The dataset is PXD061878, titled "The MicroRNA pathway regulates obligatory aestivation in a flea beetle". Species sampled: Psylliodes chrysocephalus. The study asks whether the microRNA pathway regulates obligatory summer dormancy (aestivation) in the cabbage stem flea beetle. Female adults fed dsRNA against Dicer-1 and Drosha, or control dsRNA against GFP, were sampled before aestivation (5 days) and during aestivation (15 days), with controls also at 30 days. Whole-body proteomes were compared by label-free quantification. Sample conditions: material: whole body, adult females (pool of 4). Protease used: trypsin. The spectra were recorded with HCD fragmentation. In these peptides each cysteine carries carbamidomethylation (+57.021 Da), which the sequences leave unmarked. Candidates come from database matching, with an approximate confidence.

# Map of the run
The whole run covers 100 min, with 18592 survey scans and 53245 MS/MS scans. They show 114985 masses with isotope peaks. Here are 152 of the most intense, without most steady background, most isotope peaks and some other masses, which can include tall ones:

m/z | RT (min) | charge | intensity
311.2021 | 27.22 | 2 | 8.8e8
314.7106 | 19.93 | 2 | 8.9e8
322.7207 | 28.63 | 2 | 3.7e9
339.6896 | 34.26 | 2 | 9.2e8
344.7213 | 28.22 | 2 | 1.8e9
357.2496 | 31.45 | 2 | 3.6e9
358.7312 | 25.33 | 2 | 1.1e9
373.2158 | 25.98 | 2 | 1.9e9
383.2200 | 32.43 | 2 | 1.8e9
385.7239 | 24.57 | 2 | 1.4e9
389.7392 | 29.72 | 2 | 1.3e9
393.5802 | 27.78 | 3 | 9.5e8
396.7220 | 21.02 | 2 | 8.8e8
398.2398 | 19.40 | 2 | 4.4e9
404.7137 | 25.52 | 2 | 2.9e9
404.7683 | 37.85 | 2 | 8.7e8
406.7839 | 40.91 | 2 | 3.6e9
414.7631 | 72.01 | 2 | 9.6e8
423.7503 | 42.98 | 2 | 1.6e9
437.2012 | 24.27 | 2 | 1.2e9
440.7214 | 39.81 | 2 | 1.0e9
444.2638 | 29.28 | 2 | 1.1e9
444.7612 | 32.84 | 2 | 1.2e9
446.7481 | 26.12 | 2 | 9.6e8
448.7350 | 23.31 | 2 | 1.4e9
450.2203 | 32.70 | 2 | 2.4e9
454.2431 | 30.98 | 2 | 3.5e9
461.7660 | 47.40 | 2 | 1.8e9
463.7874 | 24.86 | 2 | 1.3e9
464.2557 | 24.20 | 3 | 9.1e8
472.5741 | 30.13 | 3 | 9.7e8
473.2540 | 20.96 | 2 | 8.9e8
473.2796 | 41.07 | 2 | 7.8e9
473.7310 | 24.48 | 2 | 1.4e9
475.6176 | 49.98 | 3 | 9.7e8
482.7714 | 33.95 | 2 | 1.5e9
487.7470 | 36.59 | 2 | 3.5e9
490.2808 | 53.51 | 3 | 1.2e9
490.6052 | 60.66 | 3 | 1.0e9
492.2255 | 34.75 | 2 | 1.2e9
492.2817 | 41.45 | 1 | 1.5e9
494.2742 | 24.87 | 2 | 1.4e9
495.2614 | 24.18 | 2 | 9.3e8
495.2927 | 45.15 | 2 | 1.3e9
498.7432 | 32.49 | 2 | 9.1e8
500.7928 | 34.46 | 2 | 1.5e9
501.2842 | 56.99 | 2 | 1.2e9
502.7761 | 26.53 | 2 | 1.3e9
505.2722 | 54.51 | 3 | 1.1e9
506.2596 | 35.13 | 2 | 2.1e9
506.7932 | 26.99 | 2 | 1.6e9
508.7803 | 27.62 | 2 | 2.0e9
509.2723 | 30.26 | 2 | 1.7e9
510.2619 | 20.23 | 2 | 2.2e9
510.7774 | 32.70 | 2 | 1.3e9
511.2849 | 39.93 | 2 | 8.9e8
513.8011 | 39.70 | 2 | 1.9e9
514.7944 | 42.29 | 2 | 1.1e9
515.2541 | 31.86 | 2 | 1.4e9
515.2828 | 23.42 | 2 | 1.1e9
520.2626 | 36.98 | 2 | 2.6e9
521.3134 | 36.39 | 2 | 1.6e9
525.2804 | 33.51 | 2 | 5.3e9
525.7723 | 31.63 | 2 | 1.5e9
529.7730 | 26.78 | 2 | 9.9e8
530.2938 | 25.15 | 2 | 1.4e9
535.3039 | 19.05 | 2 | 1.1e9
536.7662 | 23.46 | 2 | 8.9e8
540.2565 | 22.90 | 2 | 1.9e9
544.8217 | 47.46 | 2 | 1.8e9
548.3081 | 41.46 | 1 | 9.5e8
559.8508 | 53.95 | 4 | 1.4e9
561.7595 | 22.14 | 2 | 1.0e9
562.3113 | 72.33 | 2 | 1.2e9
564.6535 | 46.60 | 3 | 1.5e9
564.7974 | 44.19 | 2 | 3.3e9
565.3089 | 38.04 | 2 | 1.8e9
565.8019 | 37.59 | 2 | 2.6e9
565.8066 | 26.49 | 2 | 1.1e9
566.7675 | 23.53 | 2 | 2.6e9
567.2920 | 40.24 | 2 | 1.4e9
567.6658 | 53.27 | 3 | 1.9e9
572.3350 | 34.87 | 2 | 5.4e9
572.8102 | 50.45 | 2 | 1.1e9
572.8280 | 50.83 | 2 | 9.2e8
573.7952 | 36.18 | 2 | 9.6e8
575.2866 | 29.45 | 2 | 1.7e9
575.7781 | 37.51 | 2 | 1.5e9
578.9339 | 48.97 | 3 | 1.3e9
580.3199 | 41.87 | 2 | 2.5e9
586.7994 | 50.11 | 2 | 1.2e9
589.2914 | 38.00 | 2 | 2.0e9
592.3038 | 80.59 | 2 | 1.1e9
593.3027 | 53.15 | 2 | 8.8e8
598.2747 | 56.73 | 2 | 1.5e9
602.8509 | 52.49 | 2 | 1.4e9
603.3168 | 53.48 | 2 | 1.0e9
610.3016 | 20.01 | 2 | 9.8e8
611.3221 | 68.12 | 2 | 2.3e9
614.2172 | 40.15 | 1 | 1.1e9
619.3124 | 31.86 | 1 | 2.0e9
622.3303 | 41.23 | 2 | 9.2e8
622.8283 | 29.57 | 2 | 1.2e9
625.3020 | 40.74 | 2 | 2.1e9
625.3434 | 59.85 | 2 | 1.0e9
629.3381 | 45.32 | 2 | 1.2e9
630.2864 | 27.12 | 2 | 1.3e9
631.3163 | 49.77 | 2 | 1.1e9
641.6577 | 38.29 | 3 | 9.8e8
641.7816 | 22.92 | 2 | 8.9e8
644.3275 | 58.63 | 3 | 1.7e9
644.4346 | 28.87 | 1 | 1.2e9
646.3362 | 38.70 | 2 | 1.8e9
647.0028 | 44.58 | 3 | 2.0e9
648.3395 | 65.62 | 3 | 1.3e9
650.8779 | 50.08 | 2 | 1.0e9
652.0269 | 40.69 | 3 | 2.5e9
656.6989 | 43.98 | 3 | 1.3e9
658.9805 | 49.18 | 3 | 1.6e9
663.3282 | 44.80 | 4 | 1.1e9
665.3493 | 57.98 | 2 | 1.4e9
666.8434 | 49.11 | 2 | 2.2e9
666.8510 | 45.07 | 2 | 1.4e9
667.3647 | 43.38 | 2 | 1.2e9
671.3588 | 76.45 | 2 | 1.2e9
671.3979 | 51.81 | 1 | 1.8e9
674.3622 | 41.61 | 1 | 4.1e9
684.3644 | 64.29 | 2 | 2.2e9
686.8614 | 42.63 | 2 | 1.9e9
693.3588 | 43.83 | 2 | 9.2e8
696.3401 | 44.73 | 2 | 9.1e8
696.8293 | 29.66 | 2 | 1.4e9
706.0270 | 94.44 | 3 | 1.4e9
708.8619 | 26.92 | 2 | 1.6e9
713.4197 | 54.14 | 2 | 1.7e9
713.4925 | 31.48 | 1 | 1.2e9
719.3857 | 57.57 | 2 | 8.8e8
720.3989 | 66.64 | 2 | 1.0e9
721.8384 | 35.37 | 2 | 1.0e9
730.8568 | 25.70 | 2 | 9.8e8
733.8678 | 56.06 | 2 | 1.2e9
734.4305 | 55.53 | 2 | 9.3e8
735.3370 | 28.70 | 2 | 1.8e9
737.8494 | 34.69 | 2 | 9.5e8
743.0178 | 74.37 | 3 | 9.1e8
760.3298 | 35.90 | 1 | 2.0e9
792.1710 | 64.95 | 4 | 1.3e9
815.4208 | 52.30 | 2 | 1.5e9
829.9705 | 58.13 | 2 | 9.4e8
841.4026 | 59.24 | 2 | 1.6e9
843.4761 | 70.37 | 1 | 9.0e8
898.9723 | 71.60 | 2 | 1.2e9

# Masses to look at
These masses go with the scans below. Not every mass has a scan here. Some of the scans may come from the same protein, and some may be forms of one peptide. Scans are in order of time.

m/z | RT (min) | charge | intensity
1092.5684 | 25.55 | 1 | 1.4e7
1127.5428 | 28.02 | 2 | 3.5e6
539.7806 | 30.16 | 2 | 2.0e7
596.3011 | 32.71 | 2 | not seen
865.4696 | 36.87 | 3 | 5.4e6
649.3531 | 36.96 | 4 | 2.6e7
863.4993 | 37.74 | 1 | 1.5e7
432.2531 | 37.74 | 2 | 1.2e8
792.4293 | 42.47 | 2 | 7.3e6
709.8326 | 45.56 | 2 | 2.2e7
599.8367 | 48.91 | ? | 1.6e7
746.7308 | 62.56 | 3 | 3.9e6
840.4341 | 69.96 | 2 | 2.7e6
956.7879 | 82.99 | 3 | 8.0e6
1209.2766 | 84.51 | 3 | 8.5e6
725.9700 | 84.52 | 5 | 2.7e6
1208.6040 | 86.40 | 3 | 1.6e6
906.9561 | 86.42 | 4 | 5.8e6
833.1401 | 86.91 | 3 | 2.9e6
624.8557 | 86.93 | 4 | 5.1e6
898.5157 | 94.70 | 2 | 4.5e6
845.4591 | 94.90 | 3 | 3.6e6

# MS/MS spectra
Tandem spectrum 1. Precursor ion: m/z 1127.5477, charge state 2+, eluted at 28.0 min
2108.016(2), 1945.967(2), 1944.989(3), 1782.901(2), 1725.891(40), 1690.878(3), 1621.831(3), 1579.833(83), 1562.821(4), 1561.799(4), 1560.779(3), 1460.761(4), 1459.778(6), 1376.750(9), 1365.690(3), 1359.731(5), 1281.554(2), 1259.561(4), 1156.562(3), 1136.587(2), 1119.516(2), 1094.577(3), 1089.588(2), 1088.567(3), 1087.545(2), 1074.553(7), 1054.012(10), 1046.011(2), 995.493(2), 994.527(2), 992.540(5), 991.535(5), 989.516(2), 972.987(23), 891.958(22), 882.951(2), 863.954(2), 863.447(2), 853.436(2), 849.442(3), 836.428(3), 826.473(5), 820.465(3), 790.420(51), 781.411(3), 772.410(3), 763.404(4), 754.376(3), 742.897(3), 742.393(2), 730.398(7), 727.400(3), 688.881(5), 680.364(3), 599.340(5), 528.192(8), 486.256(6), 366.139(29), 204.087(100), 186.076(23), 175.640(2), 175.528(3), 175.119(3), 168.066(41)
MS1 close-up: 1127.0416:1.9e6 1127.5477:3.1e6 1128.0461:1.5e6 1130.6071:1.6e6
Rank 1: KIEDIQVYVN[Glycan:HexNAc2Hex2Fuc1]R with an M+1 precursor
Est. probability: 90%
Annotation:
ion	m/z
ox HexNAc-2H2O	168.066
y1	175.119
ox HexNAc-H2O	186.076
ox HexNAc	204.087
ox HexHexNAc	366.139
b4	486.256
ox Hex2HexNAc	528.192
b5	599.340
Y0^2+	688.881
b6	727.400
Y1^2+	790.420
b7	826.473
Y1+Fuc^2+	863.447
Y1+Fuc^2+ 13C	863.954
Y2^2+	891.958
Y3^2+	972.987
Y4^2+	1054.012
Y0	1376.750
Y1	1579.833
Y1+Fuc	1725.891
Y2	1782.901

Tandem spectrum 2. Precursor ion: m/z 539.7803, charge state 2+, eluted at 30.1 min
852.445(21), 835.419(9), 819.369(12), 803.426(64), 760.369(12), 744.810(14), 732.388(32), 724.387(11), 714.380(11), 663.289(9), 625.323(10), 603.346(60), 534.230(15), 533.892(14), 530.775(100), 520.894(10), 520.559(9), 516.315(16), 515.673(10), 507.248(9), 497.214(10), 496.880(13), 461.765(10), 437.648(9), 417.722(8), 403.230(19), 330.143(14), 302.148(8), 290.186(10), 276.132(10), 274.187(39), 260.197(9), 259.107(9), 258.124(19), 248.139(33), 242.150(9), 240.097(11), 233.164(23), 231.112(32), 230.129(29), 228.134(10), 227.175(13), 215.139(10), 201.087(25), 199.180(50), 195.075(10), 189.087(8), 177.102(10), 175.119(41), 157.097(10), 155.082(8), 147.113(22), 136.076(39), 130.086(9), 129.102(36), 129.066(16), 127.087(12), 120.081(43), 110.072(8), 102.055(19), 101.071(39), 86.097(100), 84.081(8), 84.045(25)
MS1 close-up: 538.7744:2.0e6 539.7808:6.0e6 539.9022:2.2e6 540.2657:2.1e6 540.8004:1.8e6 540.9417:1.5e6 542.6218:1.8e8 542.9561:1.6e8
Rank 1: QFAESLEVR
Est. probability: 99%
Annotation:
ion	m/z
imm. E-H2O	84.045
imm. L/I	86.097
a1	101.071
imm. E	102.055
imm. F	120.081
y1	175.119
int(AE)	201.087
a2	248.139
b2-H2O	258.124
b2-NH3	259.107
y2	274.187
b2	276.132
b3-NH3	330.143
y3	403.230
y4	516.315
prec-H2O^2+	530.775
y5	603.346
y6-H2O	714.380
y6	732.388
y7	803.426

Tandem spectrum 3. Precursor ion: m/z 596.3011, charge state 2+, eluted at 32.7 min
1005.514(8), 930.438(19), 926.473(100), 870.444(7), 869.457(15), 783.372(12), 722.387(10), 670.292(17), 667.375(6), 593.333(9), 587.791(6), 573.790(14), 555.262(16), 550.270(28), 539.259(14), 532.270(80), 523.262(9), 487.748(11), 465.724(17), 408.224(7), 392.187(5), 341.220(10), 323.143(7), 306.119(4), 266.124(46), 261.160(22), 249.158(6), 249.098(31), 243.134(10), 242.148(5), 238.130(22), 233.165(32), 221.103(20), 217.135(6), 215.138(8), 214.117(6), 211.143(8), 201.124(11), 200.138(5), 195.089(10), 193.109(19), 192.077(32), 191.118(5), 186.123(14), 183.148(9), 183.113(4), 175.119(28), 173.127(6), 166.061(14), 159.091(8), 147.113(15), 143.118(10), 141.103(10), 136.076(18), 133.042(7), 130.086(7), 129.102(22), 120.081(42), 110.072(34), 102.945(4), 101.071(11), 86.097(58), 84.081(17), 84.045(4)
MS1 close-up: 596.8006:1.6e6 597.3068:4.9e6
Rank 1: LFFIDHNER with an M+1 precursor
Est. probability: 99%
Annotation:
ion	m/z
imm. E-H2O	84.045
imm. L/I	86.097
imm. H	110.072
imm. F	120.081
y1	175.119
a2	233.165
b2	261.160
y6^2+	392.187
b3	408.224
y7^2+	465.724
y8^2+	539.259
y4	555.262
y5	670.292
y6	783.372
y7	930.438

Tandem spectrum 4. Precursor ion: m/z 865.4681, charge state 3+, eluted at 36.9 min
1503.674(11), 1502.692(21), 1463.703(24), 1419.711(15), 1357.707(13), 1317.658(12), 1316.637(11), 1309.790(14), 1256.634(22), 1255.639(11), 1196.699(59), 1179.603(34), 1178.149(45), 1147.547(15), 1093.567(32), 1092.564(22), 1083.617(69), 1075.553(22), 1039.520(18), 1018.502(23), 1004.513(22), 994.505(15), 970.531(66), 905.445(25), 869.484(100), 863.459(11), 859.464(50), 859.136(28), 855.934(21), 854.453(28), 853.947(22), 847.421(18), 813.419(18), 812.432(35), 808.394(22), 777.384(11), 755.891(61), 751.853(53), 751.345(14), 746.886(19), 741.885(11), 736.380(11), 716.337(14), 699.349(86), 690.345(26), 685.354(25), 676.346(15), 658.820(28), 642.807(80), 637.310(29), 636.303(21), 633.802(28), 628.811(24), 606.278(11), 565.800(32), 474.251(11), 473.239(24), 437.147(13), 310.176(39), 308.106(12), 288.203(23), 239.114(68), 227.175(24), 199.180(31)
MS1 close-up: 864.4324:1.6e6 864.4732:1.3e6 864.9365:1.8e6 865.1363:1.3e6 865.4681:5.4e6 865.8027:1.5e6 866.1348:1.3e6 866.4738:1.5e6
Rank 1: HTPVRPNTDEHLILTPLIEQNR with an M+1 precursor
Est. probability: 90%
Annotation:
ion	m/z
int(LI-CO)	199.180
int(LI)	227.175
b2	239.114
b11-H2O^2+	633.802
b11^2+	642.807
b12-H2O^2+	690.345
b12^2+	699.349
b13-H2O^2+	746.886
b13^2+	755.891
b14^2+	812.432
b15-H2O^2+	853.947
b15-H2O^2+ 13C	854.453
prec-H2O^3+	859.136
prec-NH3^3+	859.464
y7	869.484
y8	970.531
b9	1018.502
y9	1083.617
b10	1147.547
y20^2+	1178.149
y10	1196.699
y11	1309.790

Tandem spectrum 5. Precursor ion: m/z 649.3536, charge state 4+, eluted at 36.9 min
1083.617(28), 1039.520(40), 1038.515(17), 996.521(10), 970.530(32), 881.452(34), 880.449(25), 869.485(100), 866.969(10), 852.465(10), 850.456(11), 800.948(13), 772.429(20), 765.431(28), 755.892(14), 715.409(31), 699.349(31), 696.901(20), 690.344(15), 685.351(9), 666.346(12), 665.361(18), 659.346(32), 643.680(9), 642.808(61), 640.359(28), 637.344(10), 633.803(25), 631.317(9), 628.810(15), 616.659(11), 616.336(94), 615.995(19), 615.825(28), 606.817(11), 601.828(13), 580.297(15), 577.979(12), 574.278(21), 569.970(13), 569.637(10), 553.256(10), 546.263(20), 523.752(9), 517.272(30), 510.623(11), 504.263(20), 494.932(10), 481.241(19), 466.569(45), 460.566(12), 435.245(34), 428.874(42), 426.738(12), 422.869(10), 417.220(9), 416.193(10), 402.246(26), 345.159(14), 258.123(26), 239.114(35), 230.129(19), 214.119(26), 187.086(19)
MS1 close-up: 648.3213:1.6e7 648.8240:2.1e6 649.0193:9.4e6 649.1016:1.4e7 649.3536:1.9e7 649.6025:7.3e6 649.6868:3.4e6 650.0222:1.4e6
Rank 1: HTPVRPNTDEHLILTPLIEQNR with an M+1 precursor
Est. probability: 99%
Annotation:
ion	m/z
b2	239.114
y3	417.220
b11^3+	428.874
y7^2+	435.245
b12^3+	466.569
b13^3+	504.263
y4	546.263
b10^2+	574.278
b11-H2O^2+	633.803
b11^2+	642.808
y5	659.346
b12-H2O^2+	690.344
b12^2+	699.349
y12-NH3^2+	715.409
b13^2+	755.892
y6	772.429
y7-NH3	852.465
y7	869.485
y8	970.530
y9	1083.617

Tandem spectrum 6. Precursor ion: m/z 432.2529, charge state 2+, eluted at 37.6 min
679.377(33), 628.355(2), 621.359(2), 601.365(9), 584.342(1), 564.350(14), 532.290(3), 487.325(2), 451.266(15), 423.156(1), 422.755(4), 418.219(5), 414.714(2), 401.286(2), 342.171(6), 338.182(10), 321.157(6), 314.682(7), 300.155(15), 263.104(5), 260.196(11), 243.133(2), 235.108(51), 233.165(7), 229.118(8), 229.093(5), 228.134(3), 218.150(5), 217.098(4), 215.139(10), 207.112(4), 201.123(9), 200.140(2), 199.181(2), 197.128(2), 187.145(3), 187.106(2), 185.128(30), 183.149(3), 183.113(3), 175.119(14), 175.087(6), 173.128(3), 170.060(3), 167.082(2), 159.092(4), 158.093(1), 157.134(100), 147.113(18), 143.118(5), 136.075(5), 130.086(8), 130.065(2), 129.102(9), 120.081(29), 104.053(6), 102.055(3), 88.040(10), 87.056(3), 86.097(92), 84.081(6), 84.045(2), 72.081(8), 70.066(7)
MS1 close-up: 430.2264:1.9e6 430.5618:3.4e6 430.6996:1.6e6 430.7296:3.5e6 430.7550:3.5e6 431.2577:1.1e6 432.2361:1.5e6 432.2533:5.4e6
Rank 1: ALDLIYR
Est. probability: 99%
Annotation:
ion	m/z
imm. L/I	86.097
imm. D	88.040
imm. Y	136.075
a2	157.134
y1-NH3	158.093
y1	175.119
b2	185.128
int(LD-CO)	201.123
int(LD)	229.118
b3	300.155
y2-NH3	321.157
y2	338.182
y3	451.266
y4	564.350
y5	679.377

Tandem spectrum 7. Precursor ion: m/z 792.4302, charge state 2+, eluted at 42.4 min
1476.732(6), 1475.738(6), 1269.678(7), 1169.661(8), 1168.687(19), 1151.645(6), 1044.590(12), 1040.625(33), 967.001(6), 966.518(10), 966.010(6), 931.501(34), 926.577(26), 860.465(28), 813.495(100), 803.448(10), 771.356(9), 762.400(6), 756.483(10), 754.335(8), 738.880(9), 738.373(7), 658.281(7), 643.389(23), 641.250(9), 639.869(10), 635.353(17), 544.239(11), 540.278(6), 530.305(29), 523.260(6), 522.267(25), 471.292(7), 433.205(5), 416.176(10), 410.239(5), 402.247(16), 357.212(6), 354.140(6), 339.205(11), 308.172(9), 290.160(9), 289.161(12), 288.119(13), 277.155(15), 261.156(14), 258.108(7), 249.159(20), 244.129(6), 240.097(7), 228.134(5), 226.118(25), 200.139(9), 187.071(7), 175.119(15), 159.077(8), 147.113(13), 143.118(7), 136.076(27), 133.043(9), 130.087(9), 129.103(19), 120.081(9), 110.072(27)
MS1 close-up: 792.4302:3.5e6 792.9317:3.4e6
Rank 1: LSNPQIAGPAIPYSR
Est. probability: 99%
Annotation:
ion	m/z
imm. Y	136.076
y1	175.119
int(AGP)	226.118
int(PQI)	339.205
int(PQIA)	410.239
y4	522.267
b5	540.278
y5	635.353
y7	803.448
y8	860.465
y9	931.501
y10	1044.590
Probable second peptide in the scan: TGEQQNIGLIQLNR (2+), giving b2 159.077, b3 288.119, y2 289.161, y3 402.247, b4 416.176, y4 530.305, b5 544.239, y5 643.389, b6 658.281, y7 813.495, y8 926.577, y9 1040.625, y10 1168.687

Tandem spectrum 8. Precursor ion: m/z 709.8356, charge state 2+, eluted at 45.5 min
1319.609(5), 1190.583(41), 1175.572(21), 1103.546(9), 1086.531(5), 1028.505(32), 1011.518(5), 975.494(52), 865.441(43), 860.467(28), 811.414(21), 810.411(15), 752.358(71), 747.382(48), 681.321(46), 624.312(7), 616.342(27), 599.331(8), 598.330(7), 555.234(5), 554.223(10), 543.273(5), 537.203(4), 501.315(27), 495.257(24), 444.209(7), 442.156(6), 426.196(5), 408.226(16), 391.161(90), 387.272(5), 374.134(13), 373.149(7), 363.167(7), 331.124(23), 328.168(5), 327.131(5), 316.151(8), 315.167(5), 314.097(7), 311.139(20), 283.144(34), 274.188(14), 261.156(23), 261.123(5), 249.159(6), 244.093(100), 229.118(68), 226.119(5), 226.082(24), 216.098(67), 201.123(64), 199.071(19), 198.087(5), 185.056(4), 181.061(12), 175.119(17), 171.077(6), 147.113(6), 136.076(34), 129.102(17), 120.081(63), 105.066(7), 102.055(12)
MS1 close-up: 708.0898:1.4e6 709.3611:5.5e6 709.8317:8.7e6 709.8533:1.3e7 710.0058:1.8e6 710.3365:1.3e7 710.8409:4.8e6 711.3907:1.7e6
Rank 1: NEFYIAGESFGGK
Est. probability: 99%
Annotation:
ion	m/z
imm. E	102.055
imm. F	120.081
y1-H2O	129.102
imm. Y	136.076
y1	147.113
a2	216.098
b2-H2O	226.082
b2	244.093
y3	261.156
int(FY-CO)	283.144
int(FY)	311.139
a3	363.167
b3-H2O	373.149
b3-NH3	374.134
b3	391.161
y4	408.226
y5	495.257
b4-NH3	537.203
b4	554.223
y7	681.321
y8	752.358
y9	865.441
y10	1028.505
y11	1175.572

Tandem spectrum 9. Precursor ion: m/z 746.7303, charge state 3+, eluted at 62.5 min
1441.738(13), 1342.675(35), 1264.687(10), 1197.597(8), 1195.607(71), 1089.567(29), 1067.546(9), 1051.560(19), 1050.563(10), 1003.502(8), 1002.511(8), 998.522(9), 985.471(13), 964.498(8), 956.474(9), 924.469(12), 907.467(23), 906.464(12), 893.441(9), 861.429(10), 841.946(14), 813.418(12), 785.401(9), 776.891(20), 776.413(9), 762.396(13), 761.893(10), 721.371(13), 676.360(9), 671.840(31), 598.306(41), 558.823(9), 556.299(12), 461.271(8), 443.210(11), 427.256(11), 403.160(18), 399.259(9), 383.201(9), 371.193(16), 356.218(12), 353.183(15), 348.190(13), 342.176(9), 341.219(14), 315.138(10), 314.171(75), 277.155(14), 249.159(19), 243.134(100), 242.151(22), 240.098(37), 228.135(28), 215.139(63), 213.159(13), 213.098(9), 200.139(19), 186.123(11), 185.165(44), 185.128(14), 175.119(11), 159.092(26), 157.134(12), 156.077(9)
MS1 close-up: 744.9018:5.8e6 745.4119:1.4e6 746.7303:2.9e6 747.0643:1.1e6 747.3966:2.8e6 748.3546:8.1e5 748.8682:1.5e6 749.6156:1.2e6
Rank 1: IEALELQVFPLGDHSQISNK
Est. probability: 99%
Annotation:
ion	m/z
int(AL-CO)	157.134
int(AL)	185.128
int(QV-CO)	200.139
a2	215.139
int(QV)	228.135
int(LQ)	242.151
b2	243.134
b3	314.171
int(LQV)	341.219
y3	348.190
int(ELQ-H2O)	353.183
int(LEL)	356.218
int(ELQ)	371.193
a4	399.259
b4	427.256
int(EALE)	443.210
y4	461.271
b5	556.299
y11^2+	598.306
y12^2+	671.840
y6	676.360
y13^2+	721.371
y14-NH3^2+	776.891
y14^2+	785.401
y7	813.418
y15^2+	841.946
y16^2+	906.464
y9	985.471
y18^2+	998.522
y11	1195.607
y12	1342.675
y13	1441.738

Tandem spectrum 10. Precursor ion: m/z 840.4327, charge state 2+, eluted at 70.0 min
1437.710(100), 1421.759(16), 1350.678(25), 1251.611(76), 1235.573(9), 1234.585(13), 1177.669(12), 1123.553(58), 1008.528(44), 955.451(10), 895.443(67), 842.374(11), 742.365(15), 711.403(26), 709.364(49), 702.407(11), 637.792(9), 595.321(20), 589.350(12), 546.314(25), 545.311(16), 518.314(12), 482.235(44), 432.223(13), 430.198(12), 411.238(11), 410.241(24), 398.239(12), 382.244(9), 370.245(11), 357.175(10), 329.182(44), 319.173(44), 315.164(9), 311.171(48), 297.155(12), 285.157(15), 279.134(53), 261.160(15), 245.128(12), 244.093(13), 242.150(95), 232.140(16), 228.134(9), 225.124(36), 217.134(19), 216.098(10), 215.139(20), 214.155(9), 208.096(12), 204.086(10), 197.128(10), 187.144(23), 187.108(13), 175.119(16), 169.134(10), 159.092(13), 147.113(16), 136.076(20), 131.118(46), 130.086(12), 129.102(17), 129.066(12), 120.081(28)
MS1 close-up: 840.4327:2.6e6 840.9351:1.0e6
Rank 1: LQSVQDLWNLYSGR with an M+1 precursor
Est. probability: 99%
Annotation:
ion	m/z
imm. Y	136.076
imm. W	159.092
y1	175.119
int(SV)	187.108
a2	214.155
int(QS)	216.098
b2-NH3	225.124
int(VQ)	228.134
y2	232.140
b2	242.150
int(QD)	244.093
int(QSV-H2O)	297.155
b3-H2O	311.171
int(QSV)	315.164
y3	319.173
b3	329.182
int(QDL)	357.175
b4-H2O	410.241
y4	482.235
y5	595.321
y6	709.364
y7	895.443
y8	1008.528
y9	1123.553
y10-NH3	1234.585
y10	1251.611
y11	1350.678
y12	1437.710

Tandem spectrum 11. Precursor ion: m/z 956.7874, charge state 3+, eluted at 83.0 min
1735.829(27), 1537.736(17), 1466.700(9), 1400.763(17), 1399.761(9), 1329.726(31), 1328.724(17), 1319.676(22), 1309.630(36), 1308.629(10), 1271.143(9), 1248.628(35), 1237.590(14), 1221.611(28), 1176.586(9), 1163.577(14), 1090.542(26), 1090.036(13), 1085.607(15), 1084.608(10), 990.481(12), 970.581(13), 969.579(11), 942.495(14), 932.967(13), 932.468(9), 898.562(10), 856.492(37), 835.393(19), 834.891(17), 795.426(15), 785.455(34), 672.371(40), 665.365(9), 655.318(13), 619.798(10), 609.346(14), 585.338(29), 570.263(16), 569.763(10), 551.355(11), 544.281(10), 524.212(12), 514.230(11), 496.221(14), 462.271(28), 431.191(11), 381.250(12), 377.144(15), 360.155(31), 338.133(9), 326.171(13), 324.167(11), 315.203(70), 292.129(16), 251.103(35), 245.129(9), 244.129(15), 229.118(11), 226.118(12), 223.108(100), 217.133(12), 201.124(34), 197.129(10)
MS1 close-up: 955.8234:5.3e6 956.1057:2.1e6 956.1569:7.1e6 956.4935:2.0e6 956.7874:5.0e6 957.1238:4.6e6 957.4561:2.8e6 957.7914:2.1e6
Rank 1: SYSGFFTVDKPFNSNSFFWFFPAK with an M+1 precursor
Est. probability: 90%
Annotation:
ion	m/z
y2-NH3	201.124
a2	223.108
b2	251.103
int(SGF)	292.129
y3	315.203
b3	338.133
b4-H2O	377.144
y4	462.271
int(NSFF)	496.221
b5-H2O	524.212
y5	609.346
y6	795.426
y15^2+	932.468
y15^2+ 13C	932.967
y7	942.495
y18^2+	1090.036
y18^2+ 13C	1090.542
y19^2+	1163.577
y9	1176.586
y14	1735.829

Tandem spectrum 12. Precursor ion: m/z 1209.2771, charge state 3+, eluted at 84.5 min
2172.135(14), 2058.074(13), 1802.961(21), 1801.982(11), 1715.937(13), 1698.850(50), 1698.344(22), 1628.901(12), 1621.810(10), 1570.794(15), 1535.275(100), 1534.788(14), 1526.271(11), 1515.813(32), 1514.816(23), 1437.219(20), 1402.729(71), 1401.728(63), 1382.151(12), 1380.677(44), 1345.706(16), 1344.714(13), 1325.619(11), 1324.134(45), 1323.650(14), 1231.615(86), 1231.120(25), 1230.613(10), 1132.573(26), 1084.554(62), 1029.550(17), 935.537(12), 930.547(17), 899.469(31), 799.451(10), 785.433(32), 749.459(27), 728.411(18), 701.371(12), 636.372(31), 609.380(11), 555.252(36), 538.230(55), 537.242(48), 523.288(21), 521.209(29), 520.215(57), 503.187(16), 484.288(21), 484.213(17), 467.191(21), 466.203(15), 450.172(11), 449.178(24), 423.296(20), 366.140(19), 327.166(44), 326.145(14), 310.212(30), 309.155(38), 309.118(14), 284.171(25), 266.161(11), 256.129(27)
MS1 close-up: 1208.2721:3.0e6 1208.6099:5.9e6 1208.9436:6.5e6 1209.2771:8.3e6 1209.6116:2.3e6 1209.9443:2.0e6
Rank 1: NNPGTAPVILWCEGGPSASSLLGLFGQNGPFSLHK with an M+3 precursor
Est. probability: 35%
Lower-ranked matches: NNPGTAPVILWCEGGPSASSLLGLFGQN[Deamidated]GPFSLHK with an M+2 precursor - 30%; NNPGTAPVILWCEGGPSASSLLGLFGQ[Deamidated]NGPFSLHK with an M+2 precursor - 25%
Annotation (best match):
ion	m/z
int(PGT)	256.129
y2-H2O	266.161
y2	284.171
b3-NH3	309.118
int(PVI)	310.212
b3	326.145
int(PGTA)	327.166
b4-NH3	366.140
int(PVIL)	423.296
b5-H2O	466.203
b5-NH3	467.191
b5	484.213
y4	484.288
int(PGTAPV)	523.288
b6-H2O	537.242
b6-NH3	538.230
b6	555.252
int(PVILW)	609.380
y13^2+	701.371
y6	728.411
y7	785.433
y8	899.469
y10	1084.554
y24^2+	1230.613
y24^2+ 13C	1231.120
y11	1231.615
b12	1323.650
y12	1344.714
y12 13C	1345.706
y13	1401.728
y13 13C	1402.729
y14	1514.816
y14 13C	1515.813
y29-NH3^2+	1526.271
y29^2+	1534.788
y17	1801.982

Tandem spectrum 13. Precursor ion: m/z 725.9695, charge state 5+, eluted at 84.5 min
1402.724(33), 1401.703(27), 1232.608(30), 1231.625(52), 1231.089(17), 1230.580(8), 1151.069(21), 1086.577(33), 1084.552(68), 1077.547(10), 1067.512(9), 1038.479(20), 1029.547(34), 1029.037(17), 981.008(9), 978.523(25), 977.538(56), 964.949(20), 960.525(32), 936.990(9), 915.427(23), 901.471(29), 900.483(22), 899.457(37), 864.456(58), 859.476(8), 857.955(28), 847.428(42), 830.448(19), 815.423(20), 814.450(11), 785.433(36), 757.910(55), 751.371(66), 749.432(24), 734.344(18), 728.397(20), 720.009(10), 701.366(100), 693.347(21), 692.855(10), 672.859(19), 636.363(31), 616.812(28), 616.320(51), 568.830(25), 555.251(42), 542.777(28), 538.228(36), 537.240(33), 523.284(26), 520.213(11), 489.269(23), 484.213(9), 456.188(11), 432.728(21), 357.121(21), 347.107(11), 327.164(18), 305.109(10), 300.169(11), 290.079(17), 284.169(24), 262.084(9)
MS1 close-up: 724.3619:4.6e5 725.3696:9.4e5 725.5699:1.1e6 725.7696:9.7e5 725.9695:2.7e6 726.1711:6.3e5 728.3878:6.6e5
Rank 1: NNPGTAPVILWCEGGPSASSLLGLFGQNGPFSLHK with an M+3 precursor
Est. probability: 99%
Annotation:
ion	m/z
int(CE-CO)	262.084
y2	284.169
int(CE)	290.079
int(LW)	300.169
int(PGTA)	327.164
b5	484.213
int(PGTAPV)	523.284
b6-H2O	537.240
b6-NH3	538.228
y10^2+	542.777
b6	555.251
y11^2+	616.320
y12^2+	672.859
y13-NH3^2+	692.855
y13^2+	701.366
y6	728.397
b8-NH3	734.344
b8	751.371
y14^2+	757.910
y7	785.433
y15^2+	814.450
b9-NH3	847.428
y16^2+	857.955
b9	864.456
y8	899.457
y17^2+	901.471
y18^2+	936.990
b10-NH3	960.525
b10	977.538
y20^2+	1029.037
y20^2+ 13C	1029.547
y10-NH3	1067.512
y22-NH3^2+	1077.547
y10	1084.552
y24^2+	1230.580
y24^2+ 13C	1231.089
y11	1231.625
y13	1401.703

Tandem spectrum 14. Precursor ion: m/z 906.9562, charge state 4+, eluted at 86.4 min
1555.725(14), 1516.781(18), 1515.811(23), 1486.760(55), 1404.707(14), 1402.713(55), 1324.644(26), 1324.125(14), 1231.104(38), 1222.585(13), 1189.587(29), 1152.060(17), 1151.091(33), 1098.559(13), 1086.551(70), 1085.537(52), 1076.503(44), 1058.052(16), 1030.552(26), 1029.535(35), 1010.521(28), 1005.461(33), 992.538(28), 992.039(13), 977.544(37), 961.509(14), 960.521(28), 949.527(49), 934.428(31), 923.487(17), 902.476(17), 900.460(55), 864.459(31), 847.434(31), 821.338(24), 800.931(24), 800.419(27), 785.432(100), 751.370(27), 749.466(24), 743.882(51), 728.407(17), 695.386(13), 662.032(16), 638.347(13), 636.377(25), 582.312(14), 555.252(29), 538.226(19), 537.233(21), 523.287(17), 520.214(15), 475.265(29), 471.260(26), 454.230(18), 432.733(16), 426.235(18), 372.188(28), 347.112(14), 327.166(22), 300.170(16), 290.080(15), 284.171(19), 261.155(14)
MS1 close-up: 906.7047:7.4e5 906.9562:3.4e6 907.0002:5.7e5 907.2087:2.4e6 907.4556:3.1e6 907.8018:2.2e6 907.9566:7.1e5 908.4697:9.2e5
Rank 1: NNPGTAPVILWCEGGPSASSLLGLFGQN[Deamidated]GPFSLHK with an M+1 precursor
Est. probability: 90%
Annotation:
ion	m/z
y2	284.171
int(CE)	290.080
int(LW)	300.170
int(PGTA)	327.166
int(PGTAPV)	523.287
b6-H2O	537.233
b6-NH3	538.226
b6	555.252
y6	728.407
b8	751.370
y7	785.432
b9-NH3	847.434
b9	864.459
y8	900.460
b10-NH3	960.521
b10	977.544
y9-H2O	1010.521
y20^2+	1029.535
y21^2+	1058.052
y10	1085.537
y22^2+	1086.551
y23^2+	1151.091
y24-NH3^2+	1222.585
y24^2+	1231.104
y25^2+	1324.125
y13	1402.713
y28^2+	1486.760
y14	1515.811

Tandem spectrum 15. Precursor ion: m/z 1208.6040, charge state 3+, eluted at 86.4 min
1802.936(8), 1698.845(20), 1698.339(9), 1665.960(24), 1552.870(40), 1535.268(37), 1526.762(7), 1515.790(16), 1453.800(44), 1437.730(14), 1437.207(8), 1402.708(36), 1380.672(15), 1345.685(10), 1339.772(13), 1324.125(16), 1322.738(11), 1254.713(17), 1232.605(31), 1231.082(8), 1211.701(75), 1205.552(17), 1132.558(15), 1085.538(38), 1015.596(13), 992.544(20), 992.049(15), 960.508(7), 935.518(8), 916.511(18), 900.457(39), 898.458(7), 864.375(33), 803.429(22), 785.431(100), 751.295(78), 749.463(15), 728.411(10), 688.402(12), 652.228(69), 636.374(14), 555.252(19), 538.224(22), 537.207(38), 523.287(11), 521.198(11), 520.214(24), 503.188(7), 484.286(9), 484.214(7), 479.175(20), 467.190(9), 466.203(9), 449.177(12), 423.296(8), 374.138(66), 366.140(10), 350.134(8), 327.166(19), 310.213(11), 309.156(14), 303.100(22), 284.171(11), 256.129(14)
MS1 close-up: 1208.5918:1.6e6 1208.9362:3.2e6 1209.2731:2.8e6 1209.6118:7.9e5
Rank 1: NNPGTAPVILWCEGGPSASSLLGLFGQN[Deamidated]GPFSLHK
Est. probability: 99%
Annotation:
ion	m/z
int(PGT)	256.129
y2	284.171
int(PVI)	310.213
int(PGTA)	327.166
b4-NH3	366.140
int(PVIL)	423.296
b5-H2O	466.203
b5-NH3	467.190
b5	484.214
y4	484.286
int(PGTAPV)	523.287
b6-NH3	538.224
b6	555.252
y6	728.411
y7	785.431
y8	900.457
b10-NH3	960.508
y10	1085.538
y24^2+	1231.082
y11	1232.605
y25^2+	1324.125
y12	1345.685
y26^2+	1380.672
y13	1402.708
y27^2+	1437.207
y14	1515.790
y29-NH3^2+	1526.762
y29^2+	1535.268
y33^2+	1698.339
y33^2+ 13C	1698.845
y17	1802.936

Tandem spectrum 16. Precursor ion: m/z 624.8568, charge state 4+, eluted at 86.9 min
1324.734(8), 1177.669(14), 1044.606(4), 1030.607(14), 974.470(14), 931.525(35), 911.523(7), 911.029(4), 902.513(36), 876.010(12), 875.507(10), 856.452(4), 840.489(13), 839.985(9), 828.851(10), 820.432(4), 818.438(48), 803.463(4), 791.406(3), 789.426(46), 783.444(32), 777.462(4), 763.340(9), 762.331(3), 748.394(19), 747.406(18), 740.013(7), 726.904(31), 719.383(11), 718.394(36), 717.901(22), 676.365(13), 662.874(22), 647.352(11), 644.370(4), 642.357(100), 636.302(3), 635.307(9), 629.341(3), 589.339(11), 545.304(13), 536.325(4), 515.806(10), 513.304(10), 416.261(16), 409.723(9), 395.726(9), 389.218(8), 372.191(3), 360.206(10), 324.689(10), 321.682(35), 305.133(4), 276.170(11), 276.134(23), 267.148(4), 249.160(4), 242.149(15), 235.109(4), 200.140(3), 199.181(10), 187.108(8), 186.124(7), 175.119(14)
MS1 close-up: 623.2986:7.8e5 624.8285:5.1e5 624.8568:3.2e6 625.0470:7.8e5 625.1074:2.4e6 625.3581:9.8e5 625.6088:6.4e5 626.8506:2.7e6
Rank 1: VGKDLYAALIQFFKLFPELQR
Est. probability: 99%
Annotation:
ion	m/z
y1	175.119
int(GK)	186.124
int(YA)	235.109
int(IQ)	242.149
int(QF)	276.134
int(FK)	276.170
y5^2+	321.682
int(IQF)	389.218
b8^2+	409.723
y3	416.261
b5	513.304
y8^2+	515.806
int(FFKL)	536.325
y4	545.304
y9^2+	589.339
y5	642.357
y10^2+	662.874
b6	676.365
y11-H2O^2+	717.901
y11-NH3^2+	718.394
y11^2+	726.904
b7	747.406
y12^2+	783.444
y6	789.426
b8	818.438
y13^2+	839.985
y13^2+ 13C	840.489
y14^2+	875.507
y14^2+ 13C	876.010
y7	902.513
y15^2+	911.029
y15^2+ 13C	911.523
b9	931.525
y8	1030.607
b10	1044.606
y9	1177.669
y10	1324.734

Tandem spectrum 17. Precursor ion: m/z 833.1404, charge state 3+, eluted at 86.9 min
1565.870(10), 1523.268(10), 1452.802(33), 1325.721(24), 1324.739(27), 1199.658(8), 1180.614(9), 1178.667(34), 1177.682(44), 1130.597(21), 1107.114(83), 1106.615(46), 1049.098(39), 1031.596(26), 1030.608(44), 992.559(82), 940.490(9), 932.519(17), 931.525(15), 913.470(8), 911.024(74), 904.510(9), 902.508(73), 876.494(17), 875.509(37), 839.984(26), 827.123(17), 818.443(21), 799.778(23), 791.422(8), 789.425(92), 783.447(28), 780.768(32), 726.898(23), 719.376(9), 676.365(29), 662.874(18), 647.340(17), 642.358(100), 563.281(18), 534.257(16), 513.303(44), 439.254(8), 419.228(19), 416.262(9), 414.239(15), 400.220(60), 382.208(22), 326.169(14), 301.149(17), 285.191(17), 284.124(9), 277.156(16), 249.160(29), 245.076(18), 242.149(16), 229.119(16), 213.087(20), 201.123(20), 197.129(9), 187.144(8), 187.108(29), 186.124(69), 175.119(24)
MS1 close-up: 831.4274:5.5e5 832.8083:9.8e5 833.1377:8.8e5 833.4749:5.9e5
Rank 1: VGKDLYAALIQFFKLFPELQR with an M+1 precursor
Est. probability: 99%
Annotation:
ion	m/z
y1	175.119
int(GK)	186.124
int(DL-CO)	201.123
int(DL)	229.119
int(IQ)	242.149
int(LY-CO)	249.160
int(LY)	277.156
b3	285.191
int(GKD)	301.149
b4-H2O	382.208
b4	400.220
y3	416.262
int(LYAA)	419.228
b5	513.303
y5	642.358
y10^2+	662.874
b6	676.365
y11^2+	726.898
y12^2+	783.447
y6	789.425
y20^3+	799.778
b8	818.443
prec-NH3^3+	827.123
y13^2+	839.984
y14^2+	875.509
y7	902.508
y15^2+	911.024
b9	931.525
y16^2+	992.559
y8	1030.608
y17^2+	1049.098
y18^2+	1106.615
y18^2+ 13C	1107.114
y9	1177.682
y10	1324.739
y11	1452.802
y12	1565.870

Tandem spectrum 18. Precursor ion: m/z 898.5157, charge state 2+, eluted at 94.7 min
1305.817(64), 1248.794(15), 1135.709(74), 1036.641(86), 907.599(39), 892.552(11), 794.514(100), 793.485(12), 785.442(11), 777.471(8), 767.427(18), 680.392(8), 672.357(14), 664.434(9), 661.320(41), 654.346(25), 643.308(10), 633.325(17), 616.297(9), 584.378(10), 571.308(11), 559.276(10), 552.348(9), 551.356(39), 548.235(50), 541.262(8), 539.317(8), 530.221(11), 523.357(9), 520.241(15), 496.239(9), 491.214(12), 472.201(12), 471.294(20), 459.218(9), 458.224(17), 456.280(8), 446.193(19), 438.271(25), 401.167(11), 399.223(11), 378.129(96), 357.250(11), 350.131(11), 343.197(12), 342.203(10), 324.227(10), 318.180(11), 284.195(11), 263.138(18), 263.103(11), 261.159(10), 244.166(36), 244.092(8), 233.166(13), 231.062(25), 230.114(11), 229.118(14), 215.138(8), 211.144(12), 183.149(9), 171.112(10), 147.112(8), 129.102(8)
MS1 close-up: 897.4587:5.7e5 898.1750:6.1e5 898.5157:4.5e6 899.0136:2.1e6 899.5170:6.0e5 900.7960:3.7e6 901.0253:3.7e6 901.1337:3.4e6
Rank 1: DDFLGLVELPLLNLPK
Est. probability: 99%
Annotation:
ion	m/z
y1-H2O	129.102
y1	147.112
int(LG)	171.112
int(LP-CO)	183.149
int(LP)	211.144
int(VE)	229.118
b2	231.062
int(FL-CO)	233.166
y2	244.166
int(FL)	261.159
int(DF)	263.103
int(LGL)	284.195
int(FLG)	318.180
int(LPL)	324.227
int(LVE)	342.203
a3	350.131
y3	357.250
b3	378.129
int(GLVE)	399.223
int(PLLN)	438.271
y4	471.294
b4	491.214
a5	520.241
b5-H2O	530.221
b5	548.235
int(PLLNL)	551.356
y5	584.378
a6	633.325
b6-H2O	643.308
b6	661.320
y7	794.514
y8	907.599
y9	1036.641
y10	1135.709
y11	1248.794
y12	1305.817

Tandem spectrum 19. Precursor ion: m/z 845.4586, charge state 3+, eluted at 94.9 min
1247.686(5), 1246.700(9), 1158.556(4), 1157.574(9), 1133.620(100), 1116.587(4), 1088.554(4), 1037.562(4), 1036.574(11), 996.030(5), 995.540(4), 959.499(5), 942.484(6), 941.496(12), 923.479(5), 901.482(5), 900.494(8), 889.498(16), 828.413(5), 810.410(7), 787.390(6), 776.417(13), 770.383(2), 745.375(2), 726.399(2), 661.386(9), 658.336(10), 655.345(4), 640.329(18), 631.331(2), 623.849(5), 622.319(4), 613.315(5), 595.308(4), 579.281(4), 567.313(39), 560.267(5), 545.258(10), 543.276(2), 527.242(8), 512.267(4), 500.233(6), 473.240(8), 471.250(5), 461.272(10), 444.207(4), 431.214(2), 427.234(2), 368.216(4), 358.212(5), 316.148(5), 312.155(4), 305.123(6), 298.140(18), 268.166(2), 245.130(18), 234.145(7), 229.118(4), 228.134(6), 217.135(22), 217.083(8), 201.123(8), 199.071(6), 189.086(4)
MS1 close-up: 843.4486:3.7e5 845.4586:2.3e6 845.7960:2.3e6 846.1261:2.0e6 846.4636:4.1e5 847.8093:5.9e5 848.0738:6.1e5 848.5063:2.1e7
Rank 1: DTVQTISTLESLLPFIDSINISK
Est. probability: 99%
Annotation:
ion	m/z
a2	189.086
b2-H2O	199.071
int(TV)	201.123
b2	217.083
int(PF-CO)	217.135
int(VQ)	228.134
int(ID)	229.118
y2	234.145
int(PF)	245.130
b3-H2O	298.140
b3	316.148
int(LPF)	358.212
int(STLE)	431.214
b4	444.207
y4	461.272
int(PFID)	473.240
b5-H2O	527.242
b5	545.258
int(PFIDS)	560.267
y10^2+	567.313
y11^2+	623.849
b6-H2O	640.329
b6	658.336
y6	661.386
b7	745.375
y7	776.417
b8-H2O	828.413
y8	889.498
b9-H2O	941.496
b9-NH3	942.484
b9	959.499
y18^2+	995.540
y9	1036.574
y19-NH3^2+	1037.562
b10	1088.554
y10-NH3	1116.587
y10	1133.620
b11-H2O	1157.574
b11-NH3	1158.556
y11	1246.700

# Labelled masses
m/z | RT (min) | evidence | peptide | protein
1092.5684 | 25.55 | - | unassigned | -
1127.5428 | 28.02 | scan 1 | KIEDIQVYVN[Glycan:HexNAc2Hex2Fuc1]R with an M+1 precursor | Serine carboxypeptidase (A0A9P0CPU7)
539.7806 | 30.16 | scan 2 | QFAESLEVR | Serine carboxypeptidase (A0A9P0CPU7)
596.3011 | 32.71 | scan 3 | LFFIDHNER with an M+1 precursor | E3 ubiquitin-protein ligase (A0A9P0CWT4)
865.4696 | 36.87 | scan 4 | HTPVRPNTDEHLILTPLIEQNR with an M+1 precursor | Serine carboxypeptidase (A0A9P0CPU7)
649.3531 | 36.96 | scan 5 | HTPVRPNTDEHLILTPLIEQNR with an M+1 precursor | Serine carboxypeptidase (A0A9P0CPU7)
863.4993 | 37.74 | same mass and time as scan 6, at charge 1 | ALDLIYR | Serine carboxypeptidase (A0A9P0CPU7)
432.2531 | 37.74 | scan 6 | ALDLIYR | Serine carboxypeptidase (A0A9P0CPU7)
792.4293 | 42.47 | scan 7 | LSNPQIAGPAIPYSR | E3 ubiquitin-protein ligase (A0A9P0CWT4)
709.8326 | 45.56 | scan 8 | NEFYIAGESFGGK | Serine carboxypeptidase (A0A9P0CPU7)
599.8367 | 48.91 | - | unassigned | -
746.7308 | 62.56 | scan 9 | IEALELQVFPLGDHSQISNK | Dynactin subunit 3 (A0A9P0GBA9)
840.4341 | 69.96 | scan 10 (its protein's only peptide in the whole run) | LQSVQDLWNLYSGR with an M+1 precursor | HEAT repeat-containing protein 2 (A0A9P0CL21) (rests on one peptide)
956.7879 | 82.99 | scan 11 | SYSGFFTVDKPFNSNSFFWFFPAK with an M+1 precursor | Serine carboxypeptidase (A0A9P0CPU7)
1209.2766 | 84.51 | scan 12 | NNPGTAPVILWCEGGPSASSLLGLFGQNGPFSLHK with an M+3 precursor (uncertain) | Serine carboxypeptidase (A0A9P0CPU7)
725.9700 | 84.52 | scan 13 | NNPGTAPVILWCEGGPSASSLLGLFGQNGPFSLHK with an M+3 precursor | Serine carboxypeptidase (A0A9P0CPU7)
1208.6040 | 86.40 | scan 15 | NNPGTAPVILWCEGGPSASSLLGLFGQN[Deamidated]GPFSLHK | Serine carboxypeptidase (A0A9P0CPU7)
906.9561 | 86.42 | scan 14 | NNPGTAPVILWCEGGPSASSLLGLFGQN[Deamidated]GPFSLHK with an M+1 precursor | Serine carboxypeptidase (A0A9P0CPU7)
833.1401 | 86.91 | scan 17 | VGKDLYAALIQFFKLFPELQR with an M+1 precursor | Serine carboxypeptidase (A0A9P0CPU7)
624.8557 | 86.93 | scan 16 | VGKDLYAALIQFFKLFPELQR | Serine carboxypeptidase (A0A9P0CPU7)
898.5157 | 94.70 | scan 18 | DDFLGLVELPLLNLPK | E3 ubiquitin-protein ligase (A0A9P0CWT4)
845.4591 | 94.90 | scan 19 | DTVQTISTLESLLPFIDSINISK | Dynactin subunit 3 (A0A9P0GBA9)

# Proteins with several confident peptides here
- Scans 1, 2, 4, 5, 6, 8, 11, 12, 13, 14, 15, 16 and 17: 8 peptides of Serine carboxypeptidase (PSYICH_LOCUS3884, A0A9P0CPU7). These scans cover residues 25-46, 66-124, 165-198, 271-279, 310-320 and 441-447 of its 455 residues.
- Scans 3, 7 and 18: 3 peptides of E3 ubiquitin-protein ligase (PSYICH_LOCUS8193, A0A9P0CWT4). These scans cover residues 106-121, 417-425 and 491-505 of its 885 residues.
- Scans 9 and 19: 2 peptides of Dynactin subunit 3 (PSYICH_LOCUS9929, A0A9P0GBA9). These scans cover residues 11-30 and 96-118 of its 187 residues.